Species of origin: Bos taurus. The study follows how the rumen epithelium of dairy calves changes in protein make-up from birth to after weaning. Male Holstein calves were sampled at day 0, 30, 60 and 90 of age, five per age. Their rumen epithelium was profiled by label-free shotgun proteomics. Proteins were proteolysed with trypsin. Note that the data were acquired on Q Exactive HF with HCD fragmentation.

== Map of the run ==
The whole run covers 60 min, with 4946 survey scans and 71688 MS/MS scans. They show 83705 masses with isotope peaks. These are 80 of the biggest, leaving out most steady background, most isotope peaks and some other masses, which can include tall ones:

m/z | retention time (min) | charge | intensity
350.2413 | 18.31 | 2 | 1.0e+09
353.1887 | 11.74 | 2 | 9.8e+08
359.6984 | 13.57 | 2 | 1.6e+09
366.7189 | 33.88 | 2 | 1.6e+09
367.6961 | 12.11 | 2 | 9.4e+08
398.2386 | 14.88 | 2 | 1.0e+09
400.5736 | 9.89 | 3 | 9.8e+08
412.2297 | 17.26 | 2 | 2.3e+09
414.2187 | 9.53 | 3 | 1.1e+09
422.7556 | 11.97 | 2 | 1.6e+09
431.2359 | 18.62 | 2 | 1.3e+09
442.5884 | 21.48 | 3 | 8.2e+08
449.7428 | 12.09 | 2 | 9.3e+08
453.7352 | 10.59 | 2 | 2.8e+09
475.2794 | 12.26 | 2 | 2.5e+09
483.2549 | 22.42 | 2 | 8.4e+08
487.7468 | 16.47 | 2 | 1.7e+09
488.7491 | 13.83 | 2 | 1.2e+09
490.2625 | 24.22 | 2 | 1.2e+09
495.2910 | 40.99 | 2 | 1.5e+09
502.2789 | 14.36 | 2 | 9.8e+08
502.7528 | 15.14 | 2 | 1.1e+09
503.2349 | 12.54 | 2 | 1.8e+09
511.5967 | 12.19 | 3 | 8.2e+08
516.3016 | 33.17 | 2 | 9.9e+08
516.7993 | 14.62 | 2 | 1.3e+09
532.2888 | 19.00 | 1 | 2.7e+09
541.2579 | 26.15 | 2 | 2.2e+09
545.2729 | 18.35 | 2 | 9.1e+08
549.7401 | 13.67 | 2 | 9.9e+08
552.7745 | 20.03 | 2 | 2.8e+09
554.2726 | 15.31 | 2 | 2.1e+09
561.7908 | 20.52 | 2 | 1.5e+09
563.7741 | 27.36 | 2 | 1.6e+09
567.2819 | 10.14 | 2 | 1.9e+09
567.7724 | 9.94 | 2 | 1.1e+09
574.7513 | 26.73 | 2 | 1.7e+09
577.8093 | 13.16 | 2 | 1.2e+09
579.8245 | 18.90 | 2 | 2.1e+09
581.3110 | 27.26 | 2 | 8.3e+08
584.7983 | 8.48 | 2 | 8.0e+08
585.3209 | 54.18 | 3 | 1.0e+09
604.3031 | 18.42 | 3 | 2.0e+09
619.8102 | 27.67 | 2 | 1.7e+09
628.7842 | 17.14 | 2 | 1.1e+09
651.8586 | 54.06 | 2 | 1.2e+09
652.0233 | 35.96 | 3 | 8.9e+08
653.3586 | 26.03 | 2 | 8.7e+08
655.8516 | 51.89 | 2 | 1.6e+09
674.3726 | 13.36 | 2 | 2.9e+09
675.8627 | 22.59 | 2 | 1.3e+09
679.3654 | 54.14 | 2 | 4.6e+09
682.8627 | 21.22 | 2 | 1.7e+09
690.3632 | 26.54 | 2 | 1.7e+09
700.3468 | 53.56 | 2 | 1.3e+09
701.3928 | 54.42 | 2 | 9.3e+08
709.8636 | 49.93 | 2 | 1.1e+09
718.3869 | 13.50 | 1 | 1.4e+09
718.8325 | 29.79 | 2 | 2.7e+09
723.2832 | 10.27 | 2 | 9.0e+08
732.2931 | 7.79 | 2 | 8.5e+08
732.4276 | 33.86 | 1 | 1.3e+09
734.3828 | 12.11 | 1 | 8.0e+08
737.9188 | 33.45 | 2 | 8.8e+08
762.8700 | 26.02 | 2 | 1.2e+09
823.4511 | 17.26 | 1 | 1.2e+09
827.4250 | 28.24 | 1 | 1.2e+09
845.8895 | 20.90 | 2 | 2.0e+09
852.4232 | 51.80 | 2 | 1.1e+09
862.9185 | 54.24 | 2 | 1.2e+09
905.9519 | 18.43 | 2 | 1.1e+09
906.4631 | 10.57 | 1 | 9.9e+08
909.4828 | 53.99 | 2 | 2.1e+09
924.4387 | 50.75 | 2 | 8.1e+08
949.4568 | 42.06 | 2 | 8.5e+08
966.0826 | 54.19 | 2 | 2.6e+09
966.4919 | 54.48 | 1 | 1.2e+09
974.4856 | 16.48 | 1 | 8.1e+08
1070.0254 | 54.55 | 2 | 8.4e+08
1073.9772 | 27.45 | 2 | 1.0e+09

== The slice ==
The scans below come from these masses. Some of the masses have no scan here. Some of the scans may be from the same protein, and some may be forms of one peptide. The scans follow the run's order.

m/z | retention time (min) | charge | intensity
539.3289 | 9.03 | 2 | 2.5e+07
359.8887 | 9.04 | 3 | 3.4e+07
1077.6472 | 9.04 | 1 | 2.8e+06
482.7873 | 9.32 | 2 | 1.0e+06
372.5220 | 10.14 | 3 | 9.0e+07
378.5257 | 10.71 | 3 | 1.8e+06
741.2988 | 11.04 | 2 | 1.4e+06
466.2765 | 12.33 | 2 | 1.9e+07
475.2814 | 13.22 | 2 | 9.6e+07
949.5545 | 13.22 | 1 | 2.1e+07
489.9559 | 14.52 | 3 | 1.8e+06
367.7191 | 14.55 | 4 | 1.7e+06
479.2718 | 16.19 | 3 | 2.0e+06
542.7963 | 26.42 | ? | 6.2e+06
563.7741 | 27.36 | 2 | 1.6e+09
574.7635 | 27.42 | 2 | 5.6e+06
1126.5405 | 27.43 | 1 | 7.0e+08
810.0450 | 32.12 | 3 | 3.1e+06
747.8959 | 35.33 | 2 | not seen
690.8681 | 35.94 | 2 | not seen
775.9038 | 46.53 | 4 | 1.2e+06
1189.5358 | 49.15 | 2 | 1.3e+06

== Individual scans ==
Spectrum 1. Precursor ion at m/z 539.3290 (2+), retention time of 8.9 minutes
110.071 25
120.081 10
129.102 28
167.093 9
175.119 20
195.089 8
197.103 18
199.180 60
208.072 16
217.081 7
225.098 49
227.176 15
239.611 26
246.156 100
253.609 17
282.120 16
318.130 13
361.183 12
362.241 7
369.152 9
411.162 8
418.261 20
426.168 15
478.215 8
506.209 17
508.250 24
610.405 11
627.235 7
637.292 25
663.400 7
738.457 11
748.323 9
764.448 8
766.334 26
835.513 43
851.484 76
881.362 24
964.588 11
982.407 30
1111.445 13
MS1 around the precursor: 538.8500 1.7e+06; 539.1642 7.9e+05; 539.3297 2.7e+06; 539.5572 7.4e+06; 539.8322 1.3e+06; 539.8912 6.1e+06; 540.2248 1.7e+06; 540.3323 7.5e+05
Peak identities: 362.241 (y(3)), 663.400 (y(6)), 764.448 (y(7)), 851.484 (y(8)), 227.176 (b(2)), 129.102 (y(1)-H2O), 199.180 (a(2))
ID: IISTTTVSKK
How sure: very likely
Other contenders: none
Source protein: KRT4 protein (KRT4, A4IFP2)

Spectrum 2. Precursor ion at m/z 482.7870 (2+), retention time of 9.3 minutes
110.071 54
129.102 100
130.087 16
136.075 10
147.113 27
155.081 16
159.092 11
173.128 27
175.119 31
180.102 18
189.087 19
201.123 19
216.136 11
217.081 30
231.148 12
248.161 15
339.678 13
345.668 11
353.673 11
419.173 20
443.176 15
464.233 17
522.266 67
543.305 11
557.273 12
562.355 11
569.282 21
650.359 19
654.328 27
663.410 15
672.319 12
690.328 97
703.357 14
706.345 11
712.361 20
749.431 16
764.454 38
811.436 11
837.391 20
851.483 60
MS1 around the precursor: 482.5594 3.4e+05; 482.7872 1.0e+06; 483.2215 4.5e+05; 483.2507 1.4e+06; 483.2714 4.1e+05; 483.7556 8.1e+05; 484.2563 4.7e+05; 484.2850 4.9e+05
Against scan 1, this peptide measures about 113.08 Da lighter. Shared peaks include that scan's y(6), y(7) and y(8).
Peak identities: 147.113 (y(1)), 562.355 (y(5)), 663.410 (y(6)), 764.454 (y(7)), 851.483 (y(8)), 201.123 (b(2)), 129.102 (y(1)-H2O), 130.087 (y(1)-NH3), 173.128 (a(2))
ID: ISTTTVSKK
How sure: near certain
Other contenders: none
Source protein: KRT4 protein (KRT4, A4IFP2)

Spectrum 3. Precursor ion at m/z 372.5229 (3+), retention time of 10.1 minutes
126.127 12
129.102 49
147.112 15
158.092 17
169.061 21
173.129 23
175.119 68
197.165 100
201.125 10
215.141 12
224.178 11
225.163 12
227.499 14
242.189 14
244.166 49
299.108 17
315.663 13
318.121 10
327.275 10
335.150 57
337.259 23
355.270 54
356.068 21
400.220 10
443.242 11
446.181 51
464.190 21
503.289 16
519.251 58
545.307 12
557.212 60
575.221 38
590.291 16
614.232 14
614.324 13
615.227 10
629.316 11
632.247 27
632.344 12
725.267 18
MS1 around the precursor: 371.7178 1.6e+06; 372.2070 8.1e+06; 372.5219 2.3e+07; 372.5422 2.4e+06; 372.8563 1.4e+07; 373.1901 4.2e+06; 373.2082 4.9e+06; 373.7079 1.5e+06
Peak identities: 175.119 (y(1)), 335.150 (y(2)), 464.190 (y(3)), 575.221 (y(4)), 632.247 (y(5)), 242.189 (b(2)), 355.270 (b(3)), 158.092 (y(1)-NH3), 318.121 (y(2)-NH3), 446.181 (y(3)-H2O), 557.212 (y(4)-H2O), 614.232 (y(5)-H2O), 615.227 (y(5)-NH3), 224.178 (b(2)-H2O), 225.163 (b(2)-NH3), 337.259 (b(3)-H2O), 327.275 (a(3)), 169.061 (internal GE[-18.0106])
ID: KLLEGE[-18.0106]EC[+57.0215]R
How sure: likely
Other contenders: KLLEGEE[-18.0106]C[+57.0215]R [long shot]
Source protein: KRT4 protein (KRT4, A4IFP2) (or a close relative)

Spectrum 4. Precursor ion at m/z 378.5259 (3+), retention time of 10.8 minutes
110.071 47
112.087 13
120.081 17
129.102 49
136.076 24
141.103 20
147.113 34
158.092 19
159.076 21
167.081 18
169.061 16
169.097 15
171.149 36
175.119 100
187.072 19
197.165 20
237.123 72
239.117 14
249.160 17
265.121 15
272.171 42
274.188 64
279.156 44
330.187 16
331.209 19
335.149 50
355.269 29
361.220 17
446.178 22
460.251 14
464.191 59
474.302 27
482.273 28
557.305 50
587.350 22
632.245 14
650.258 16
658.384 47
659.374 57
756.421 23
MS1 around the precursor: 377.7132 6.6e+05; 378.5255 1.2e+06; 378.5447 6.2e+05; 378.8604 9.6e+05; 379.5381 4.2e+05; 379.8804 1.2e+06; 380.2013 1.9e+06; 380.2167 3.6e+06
Peak identities: 175.119 (y(1)), 335.149 (y(2)), 464.191 (y(3)), 650.258 (y(5)), 355.269 (b(3)), 158.092 (y(1)-NH3), 446.178 (y(3)-H2O), 632.245 (y(5)-H2O), 112.087 (immonium R-NH3)
ID: KLLEGEEC[+57.0215]R
How sure: near certain
Other contenders: none
Source protein: KRT4 protein (KRT4, A4IFP2) (or a close relative)

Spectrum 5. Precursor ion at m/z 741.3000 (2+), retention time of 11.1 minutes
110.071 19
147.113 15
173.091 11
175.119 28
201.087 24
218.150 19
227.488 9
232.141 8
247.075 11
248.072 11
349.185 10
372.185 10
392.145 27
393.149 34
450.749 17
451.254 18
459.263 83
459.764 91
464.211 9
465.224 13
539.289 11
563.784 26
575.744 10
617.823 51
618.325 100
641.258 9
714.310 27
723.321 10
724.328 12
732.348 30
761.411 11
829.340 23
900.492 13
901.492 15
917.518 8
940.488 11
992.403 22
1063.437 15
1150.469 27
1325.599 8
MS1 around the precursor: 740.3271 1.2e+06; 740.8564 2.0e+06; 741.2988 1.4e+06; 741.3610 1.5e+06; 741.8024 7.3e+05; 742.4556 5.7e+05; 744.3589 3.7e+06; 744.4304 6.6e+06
Peak identities: 175.119 (y(1)), 232.141 (y(2)), 714.310 (y(6)), 829.340 (y(7)), 992.403 (y(8)), 1063.437 (y(9)), 1150.469 (y(10)), 575.744 (y(10) 2+), 641.258 (y(11) 2+), 201.087 (b(2)), 173.091 (a(2)), 110.071 (immonium H)
ID: EAMSAYDSHEEGR
How sure: near certain
Other contenders: none
Source protein: Glycogen debranching enzyme (AGL, A0AAA9SJD1)

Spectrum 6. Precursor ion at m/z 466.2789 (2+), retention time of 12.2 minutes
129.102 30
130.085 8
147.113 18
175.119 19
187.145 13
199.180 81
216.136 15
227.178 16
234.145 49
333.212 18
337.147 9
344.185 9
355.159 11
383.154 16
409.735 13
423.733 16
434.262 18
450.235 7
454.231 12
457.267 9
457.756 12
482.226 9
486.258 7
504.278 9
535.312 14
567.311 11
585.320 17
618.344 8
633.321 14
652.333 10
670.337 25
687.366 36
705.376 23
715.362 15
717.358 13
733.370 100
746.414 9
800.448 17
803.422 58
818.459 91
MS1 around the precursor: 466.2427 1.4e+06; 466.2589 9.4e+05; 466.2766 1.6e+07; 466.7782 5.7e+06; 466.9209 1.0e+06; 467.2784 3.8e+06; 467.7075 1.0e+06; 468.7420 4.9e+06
Relative to scan 1, this peptide measures about 146.10 Da lighter. The peaks in common include that scan's b(2). Shifted by that mass: scan 1's y(7) to 618.344 (y(6) here), y(8) to 705.376 (y(7) here).
Peak identities: 147.113 (y(1)), 234.145 (y(2)), 333.212 (y(3)), 434.262 (y(4)), 535.312 (y(5)), 618.344 (y(6)), 705.376 (y(7)), 818.459 (y(8)), 409.735 (y(8) 2+), 227.178 (b(2)), 129.102 (y(1)-H2O), 130.085 (y(1)-NH3), 216.136 (y(2)-H2O), 687.366 (y(7)-H2O), 344.185 (y(7)-H2O 2+), 800.448 (y(8)-H2O), 199.180 (a(2)), 457.267 (precursor-H2O 2+), 457.756 (precursor-NH3 2+)
ID: IIST[-18.0106]TTVSK
How sure: likely
Other contenders: IIS[-18.0106]TTTVSK [long shot]
Source protein: KRT4 protein (KRT4, A4IFP2)

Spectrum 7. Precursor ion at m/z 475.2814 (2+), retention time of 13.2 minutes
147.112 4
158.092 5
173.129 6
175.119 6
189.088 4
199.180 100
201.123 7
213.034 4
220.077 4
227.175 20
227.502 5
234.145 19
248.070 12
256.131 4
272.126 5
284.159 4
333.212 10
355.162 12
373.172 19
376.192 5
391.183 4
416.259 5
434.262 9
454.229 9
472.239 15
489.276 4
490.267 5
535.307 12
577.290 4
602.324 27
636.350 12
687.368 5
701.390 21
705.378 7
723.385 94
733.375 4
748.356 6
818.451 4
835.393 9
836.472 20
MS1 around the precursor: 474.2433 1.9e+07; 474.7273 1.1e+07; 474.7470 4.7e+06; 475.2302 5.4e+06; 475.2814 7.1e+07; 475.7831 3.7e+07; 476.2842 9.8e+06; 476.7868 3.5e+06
Compared with scan 1, the neutral mass is about 128.10 Da lighter. The peaks in common include scan 1's b(2). Moved by the same mass: that scan's y(3) to 234.145 (y(2) here), y(6) to 535.307 (y(5) here), y(7) to 636.350 (y(6) here), y(8) to 723.385 (y(7) here).
Peak identities: 147.112 (y(1)), 234.145 (y(2)), 333.212 (y(3)), 434.262 (y(4)), 535.307 (y(5)), 636.350 (y(6)), 723.385 (y(7)), 836.472 (y(8)), 227.175 (b(2)), 705.378 (y(7)-H2O), 818.451 (y(8)-H2O), 199.180 (a(2)), 173.129 (internal IS-CO), 189.088 (internal ST), 201.123 (internal IS), 391.183 (internal STTT)
ID: IISTTTVSK
How sure: near certain
Other contenders: none
Source protein: KRT4 protein (KRT4, A4IFP2)

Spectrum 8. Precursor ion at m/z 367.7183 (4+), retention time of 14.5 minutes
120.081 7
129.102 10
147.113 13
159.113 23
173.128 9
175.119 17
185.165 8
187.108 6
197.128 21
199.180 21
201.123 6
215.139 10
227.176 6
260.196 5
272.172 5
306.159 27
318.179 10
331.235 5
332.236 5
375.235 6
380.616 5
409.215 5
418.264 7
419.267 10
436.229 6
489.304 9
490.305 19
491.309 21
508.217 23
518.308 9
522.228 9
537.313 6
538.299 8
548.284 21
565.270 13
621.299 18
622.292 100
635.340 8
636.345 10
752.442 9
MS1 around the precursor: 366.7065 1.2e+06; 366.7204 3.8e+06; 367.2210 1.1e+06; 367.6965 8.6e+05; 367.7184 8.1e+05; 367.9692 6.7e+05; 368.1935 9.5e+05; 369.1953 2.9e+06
Peak identities: 175.119 (y(1)), 409.215 (y(3)), 537.313 (y(4)), 752.442 (y(6)), 227.176 (b(2)), 518.308 (y(9)-H2O 2+), 199.180 (a(2)), 120.081 (immonium F)
ID: IISTTTVSKKSFR
How sure: very likely
Other contenders: none
Source protein: KRT4 protein (KRT4, A4IFP2)

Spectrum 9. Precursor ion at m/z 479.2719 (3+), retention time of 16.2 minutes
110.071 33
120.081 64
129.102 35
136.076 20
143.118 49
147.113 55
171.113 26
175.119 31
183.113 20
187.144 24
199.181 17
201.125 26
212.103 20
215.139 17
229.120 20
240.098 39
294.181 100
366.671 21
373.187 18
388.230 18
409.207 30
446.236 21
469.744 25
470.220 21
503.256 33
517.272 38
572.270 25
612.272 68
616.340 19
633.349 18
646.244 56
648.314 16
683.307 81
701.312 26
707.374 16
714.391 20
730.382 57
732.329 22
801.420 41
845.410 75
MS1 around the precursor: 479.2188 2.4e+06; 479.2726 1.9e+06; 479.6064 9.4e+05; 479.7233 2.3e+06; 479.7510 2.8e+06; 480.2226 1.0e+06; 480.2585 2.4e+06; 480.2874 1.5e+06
Peak identities: 175.119 (y(1)), 714.391 (y(6)), 801.420 (y(7)), 469.744 (y(8) 2+), 633.349 (y(11) 2+), 171.113 (b(2)), 143.118 (a(2)), 110.071 (immonium H)
ID: AVTLLHSHTITSR
How sure: very likely
Other contenders: none
Source protein: Stalled ribosome sensor GCN1 (GCN1, A0A3Q1N191)

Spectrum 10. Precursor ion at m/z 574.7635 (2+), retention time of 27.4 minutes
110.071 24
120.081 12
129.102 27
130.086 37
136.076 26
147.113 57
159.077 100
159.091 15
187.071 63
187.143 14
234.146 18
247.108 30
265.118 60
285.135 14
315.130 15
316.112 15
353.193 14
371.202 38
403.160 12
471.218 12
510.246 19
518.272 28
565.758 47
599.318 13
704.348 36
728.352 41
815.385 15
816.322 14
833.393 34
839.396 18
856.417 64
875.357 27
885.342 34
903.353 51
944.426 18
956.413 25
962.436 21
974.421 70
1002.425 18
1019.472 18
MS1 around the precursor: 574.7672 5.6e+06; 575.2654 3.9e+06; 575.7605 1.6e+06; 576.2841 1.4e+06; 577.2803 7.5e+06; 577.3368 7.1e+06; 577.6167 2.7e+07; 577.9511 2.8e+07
Peak identities: 147.113 (y(1)), 856.417 (y(7)), 1019.472 (y(8)), 510.246 (y(8) 2+), 816.322 (b(6)), 903.353 (b(7)), 1002.425 (b(8)), 129.102 (y(1)-H2O), 130.086 (y(1)-NH3), 839.396 (y(7)-NH3), 403.160 (b(3)-H2O), 885.342 (b(7)-H2O), 265.118 (a(2)), 875.357 (a(7)), 974.421 (a(8)), 565.758 (precursor-H2O 2+), 136.076 (immonium Y)
ID: EYQELMSVK plus a sodium ion in place of a proton (+21.982 Da), site not determined
How sure: very likely
Other contenders: none
Source protein: KRT4 protein (KRT4, A4IFP2)

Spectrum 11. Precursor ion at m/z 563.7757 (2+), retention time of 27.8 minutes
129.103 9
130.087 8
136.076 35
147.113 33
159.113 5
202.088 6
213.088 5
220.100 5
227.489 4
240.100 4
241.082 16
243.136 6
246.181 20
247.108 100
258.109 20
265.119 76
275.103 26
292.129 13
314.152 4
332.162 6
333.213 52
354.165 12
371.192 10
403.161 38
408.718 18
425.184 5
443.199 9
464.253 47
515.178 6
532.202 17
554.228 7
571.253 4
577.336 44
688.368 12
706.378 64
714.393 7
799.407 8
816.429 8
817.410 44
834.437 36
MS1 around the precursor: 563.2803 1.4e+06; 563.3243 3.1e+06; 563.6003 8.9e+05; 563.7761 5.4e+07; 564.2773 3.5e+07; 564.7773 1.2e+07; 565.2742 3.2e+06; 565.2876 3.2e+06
Peak identities: 147.113 (y(1)), 246.181 (y(2)), 333.213 (y(3)), 464.253 (y(4)), 577.336 (y(5)), 706.378 (y(6)), 834.437 (y(7)), 129.103 (y(1)-H2O), 130.087 (y(1)-NH3), 688.368 (y(6)-H2O), 816.429 (y(7)-H2O), 817.410 (y(7)-NH3), 408.718 (y(7)-H2O 2+), 275.103 (b(2)-H2O), 403.161 (b(3)-H2O), 532.202 (b(4)-H2O), 265.119 (a(2)), 240.100 (internal QE-H2O), 258.109 (internal QE), 292.129 (internal YQ), 314.152 (internal LMS-H2O), 332.162 (internal LMS), 371.192 (internal QEL), 136.076 (immonium Y)
ID: EYQELMSVK
How sure: near certain
Other contenders: none
Source protein: KRT4 protein (KRT4, A4IFP2)

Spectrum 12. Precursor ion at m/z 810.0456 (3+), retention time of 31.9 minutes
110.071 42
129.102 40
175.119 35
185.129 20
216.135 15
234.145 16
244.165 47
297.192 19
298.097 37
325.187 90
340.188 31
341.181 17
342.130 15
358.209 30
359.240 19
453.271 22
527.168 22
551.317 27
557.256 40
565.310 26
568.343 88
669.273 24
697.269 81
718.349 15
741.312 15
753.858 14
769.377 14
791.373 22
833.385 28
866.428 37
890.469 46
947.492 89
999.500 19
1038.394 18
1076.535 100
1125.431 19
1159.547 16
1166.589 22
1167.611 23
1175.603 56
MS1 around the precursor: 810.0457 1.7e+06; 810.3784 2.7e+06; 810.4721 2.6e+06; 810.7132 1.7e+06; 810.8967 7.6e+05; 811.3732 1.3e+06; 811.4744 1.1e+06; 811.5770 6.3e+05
Peak identities: 175.119 (y(1)), 359.240 (y(3)), 890.469 (y(8)), 947.492 (y(9)), 1076.535 (y(10)), 1175.603 (y(11)), 866.428 (y(16) 2+), 298.097 (b(2)), 527.168 (b(4)), 697.269 (b(6)), 1038.394 (b(9)), 1125.431 (b(10)), 741.312 (b(13) 2+), 669.273 (a(6)), 185.129 (internal AI), 216.135 (internal SK), 340.188 (internal IPE), 342.130 (internal PED), 557.256 (internal PEDSK), 110.071 (immonium H)
ID: HC[+57.0215]NN[+0.9840]GIPEDSKVEGPAFTDAIR
How sure: very likely
Other contenders: HC[+57.0215]N[+0.9840]NGIPEDSKVEGPAFTDAIR [long shot]
Source protein: Protein Niban 2 (NIBAN2, A0AAA9RW37)

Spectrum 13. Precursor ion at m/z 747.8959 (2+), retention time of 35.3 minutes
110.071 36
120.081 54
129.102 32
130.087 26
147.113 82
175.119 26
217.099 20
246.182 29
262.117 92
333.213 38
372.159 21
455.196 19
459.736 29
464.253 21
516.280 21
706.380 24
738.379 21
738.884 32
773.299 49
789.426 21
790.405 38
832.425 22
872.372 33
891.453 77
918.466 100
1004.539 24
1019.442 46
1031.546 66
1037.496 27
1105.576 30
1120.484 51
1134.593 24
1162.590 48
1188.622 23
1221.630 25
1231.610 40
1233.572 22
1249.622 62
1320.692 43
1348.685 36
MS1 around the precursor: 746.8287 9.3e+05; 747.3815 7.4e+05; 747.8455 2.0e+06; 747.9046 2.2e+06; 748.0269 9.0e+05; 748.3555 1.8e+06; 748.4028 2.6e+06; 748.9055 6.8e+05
Compared with scan 11, the neutral mass is about 368.24 Da heavier. Recurring here: that scan's y(1), y(2), y(3), y(4) and y(6).
Peak identities: 147.113 (y(1)), 246.182 (y(2)), 333.213 (y(3)), 464.253 (y(4)), 706.380 (y(6)), 789.426 (b(6)), 918.466 (b(7)), 459.736 (b(7) 2+), 1031.546 (b(8)), 516.280 (b(8) 2+), 1162.590 (b(9)), 1249.622 (b(10)), 1348.685 (b(11)), 129.102 (y(1)-H2O), 130.087 (y(1)-NH3), 1231.610 (b(10)-H2O), 1134.593 (a(9)), 1221.630 (a(10)), 1320.692 (a(11))
ID: VLREYQELMSVK
How sure: very likely
Other contenders: none
Source protein: KRT4 protein (KRT4, A4IFP2)
Probable co-eluting peptide: FNLTFVSHDGDDK [z=2] - 262.117 (b(2)), 773.299 (y(7)), 872.372 (y(8)), 1019.442 (y(9)), 1120.484 (y(10)), 1233.572 (y(11))

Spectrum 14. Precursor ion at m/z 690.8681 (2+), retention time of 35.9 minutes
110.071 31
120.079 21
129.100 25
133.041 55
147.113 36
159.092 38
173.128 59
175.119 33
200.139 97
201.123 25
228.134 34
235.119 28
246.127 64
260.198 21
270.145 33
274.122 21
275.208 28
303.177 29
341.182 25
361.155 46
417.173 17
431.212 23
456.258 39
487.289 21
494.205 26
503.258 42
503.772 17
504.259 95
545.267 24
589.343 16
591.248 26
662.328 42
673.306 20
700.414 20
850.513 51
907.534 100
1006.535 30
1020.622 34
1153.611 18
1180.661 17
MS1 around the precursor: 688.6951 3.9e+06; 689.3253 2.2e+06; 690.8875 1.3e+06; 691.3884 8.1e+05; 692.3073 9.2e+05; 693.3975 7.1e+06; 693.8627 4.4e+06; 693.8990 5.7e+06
Peak identities: 147.113 (y(1)), 1006.535 (y(8)), 503.772 (y(8) 2+), 1153.611 (y(9)), 228.134 (b(2)), 200.139 (a(2)), 110.071 (immonium H), 120.079 (immonium F)
ID: NIFPYHYVTVK
How sure: very likely
Other contenders: none
Source protein: Glycogen debranching enzyme (AGL, A0AAA9SJD1)

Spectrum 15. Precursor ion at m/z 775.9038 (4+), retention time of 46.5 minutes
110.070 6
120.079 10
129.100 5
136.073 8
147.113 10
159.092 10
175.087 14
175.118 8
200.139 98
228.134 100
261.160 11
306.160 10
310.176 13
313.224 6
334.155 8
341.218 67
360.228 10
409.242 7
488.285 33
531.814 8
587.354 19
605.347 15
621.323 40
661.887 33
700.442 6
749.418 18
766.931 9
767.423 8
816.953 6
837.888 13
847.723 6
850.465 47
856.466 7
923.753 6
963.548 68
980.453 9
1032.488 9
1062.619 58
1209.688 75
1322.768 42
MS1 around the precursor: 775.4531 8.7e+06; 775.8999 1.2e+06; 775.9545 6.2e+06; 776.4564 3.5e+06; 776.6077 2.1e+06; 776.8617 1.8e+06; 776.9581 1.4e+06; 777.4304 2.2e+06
Peak identities: none made
ID: no peptide assigned

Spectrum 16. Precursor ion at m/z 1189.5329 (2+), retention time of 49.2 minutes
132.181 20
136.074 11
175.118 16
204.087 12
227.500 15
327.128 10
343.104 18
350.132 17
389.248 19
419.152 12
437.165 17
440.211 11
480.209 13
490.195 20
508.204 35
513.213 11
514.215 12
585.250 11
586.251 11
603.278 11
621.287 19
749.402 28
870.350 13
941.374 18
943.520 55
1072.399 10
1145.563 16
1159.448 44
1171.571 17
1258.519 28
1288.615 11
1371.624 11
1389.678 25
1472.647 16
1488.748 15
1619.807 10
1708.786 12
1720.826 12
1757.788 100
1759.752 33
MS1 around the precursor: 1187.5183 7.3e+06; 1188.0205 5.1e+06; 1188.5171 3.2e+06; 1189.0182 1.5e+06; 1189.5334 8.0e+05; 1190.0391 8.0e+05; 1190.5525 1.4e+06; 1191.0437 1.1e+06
Peak identities: 870.350 (y(8)), 941.374 (y(9)), 1159.448 (y(11)), 1258.519 (y(12)), 1371.624 (y(13)), 1472.647 (y(14)), 1757.788 (y(17)), 437.165 (b(4)), 508.204 (b(5)), 621.287 (b(6)), 419.152 (b(4)-H2O), 490.195 (b(5)-H2O), 603.278 (b(6)-H2O), 480.209 (a(5)), 350.132 (internal AYD), 136.074 (immonium Y)
ID: SAYDALPSTTIVSMAC[+57.0215]C[+57.0215]ASGSTK
How sure: very likely
Other contenders: none
Source protein: Glycogen debranching enzyme (AGL, A0AAA9SJD1)

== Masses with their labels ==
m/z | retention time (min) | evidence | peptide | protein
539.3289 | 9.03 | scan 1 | IISTTTVSKK | KRT4
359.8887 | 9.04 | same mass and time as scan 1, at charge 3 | IISTTTVSKK | KRT4
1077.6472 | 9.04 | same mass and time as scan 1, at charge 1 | IISTTTVSKK | KRT4
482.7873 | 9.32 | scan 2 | ISTTTVSKK | KRT4
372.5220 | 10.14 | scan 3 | KLLEGE[-18.0106]EC[+57.0215]R (site uncertain) | KRT4 (or a close relative)
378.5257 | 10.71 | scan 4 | KLLEGEEC[+57.0215]R | KRT4 (or a close relative)
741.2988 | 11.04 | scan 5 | EAMSAYDSHEEGR | AGL
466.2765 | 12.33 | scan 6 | IIST[-18.0106]TTVSK (site uncertain) | KRT4
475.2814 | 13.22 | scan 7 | IISTTTVSK | KRT4
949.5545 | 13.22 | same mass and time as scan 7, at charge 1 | IISTTTVSK | KRT4
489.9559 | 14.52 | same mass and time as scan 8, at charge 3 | IISTTTVSKKSFR | KRT4
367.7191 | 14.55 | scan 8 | IISTTTVSKKSFR | KRT4
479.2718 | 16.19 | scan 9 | AVTLLHSHTITSR | GCN1
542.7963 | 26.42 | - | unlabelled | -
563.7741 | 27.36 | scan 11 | EYQELMSVK | KRT4
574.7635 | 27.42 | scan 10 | EYQELMSVK and a sodium ion in place of a proton (+21.982 Da), position not fixed by the fragments | KRT4
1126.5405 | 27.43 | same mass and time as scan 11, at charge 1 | EYQELMSVK | KRT4
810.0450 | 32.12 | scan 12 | HC[+57.0215]NN[+0.9840]GIPEDSKVEGPAFTDAIR (site uncertain) | NIBAN2
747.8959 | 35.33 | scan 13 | VLREYQELMSVK | KRT4
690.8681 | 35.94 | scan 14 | NIFPYHYVTVK | AGL
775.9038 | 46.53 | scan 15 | unlabelled | -
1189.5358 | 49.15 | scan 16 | SAYDALPSTTIVSMAC[+57.0215]C[+57.0215]ASGSTK | AGL

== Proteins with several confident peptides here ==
- Scans 1, 2, 3, 4, 6, 7, 8, 10, 11 and 13: 7 peptides of KRT4 protein (KRT4, A4IFP2). These scans cover residues 428-439, 451-459 and 537-549 of its 549 residues. 1 of the peptides could also come from a close relative.
- Scans 5, 14 and 16: 3 peptides of Glycogen debranching enzyme (AGL, A0AAA9SJD1). These scans cover residues 579-591, 636-658 and 1304-1314 of its 1579 residues.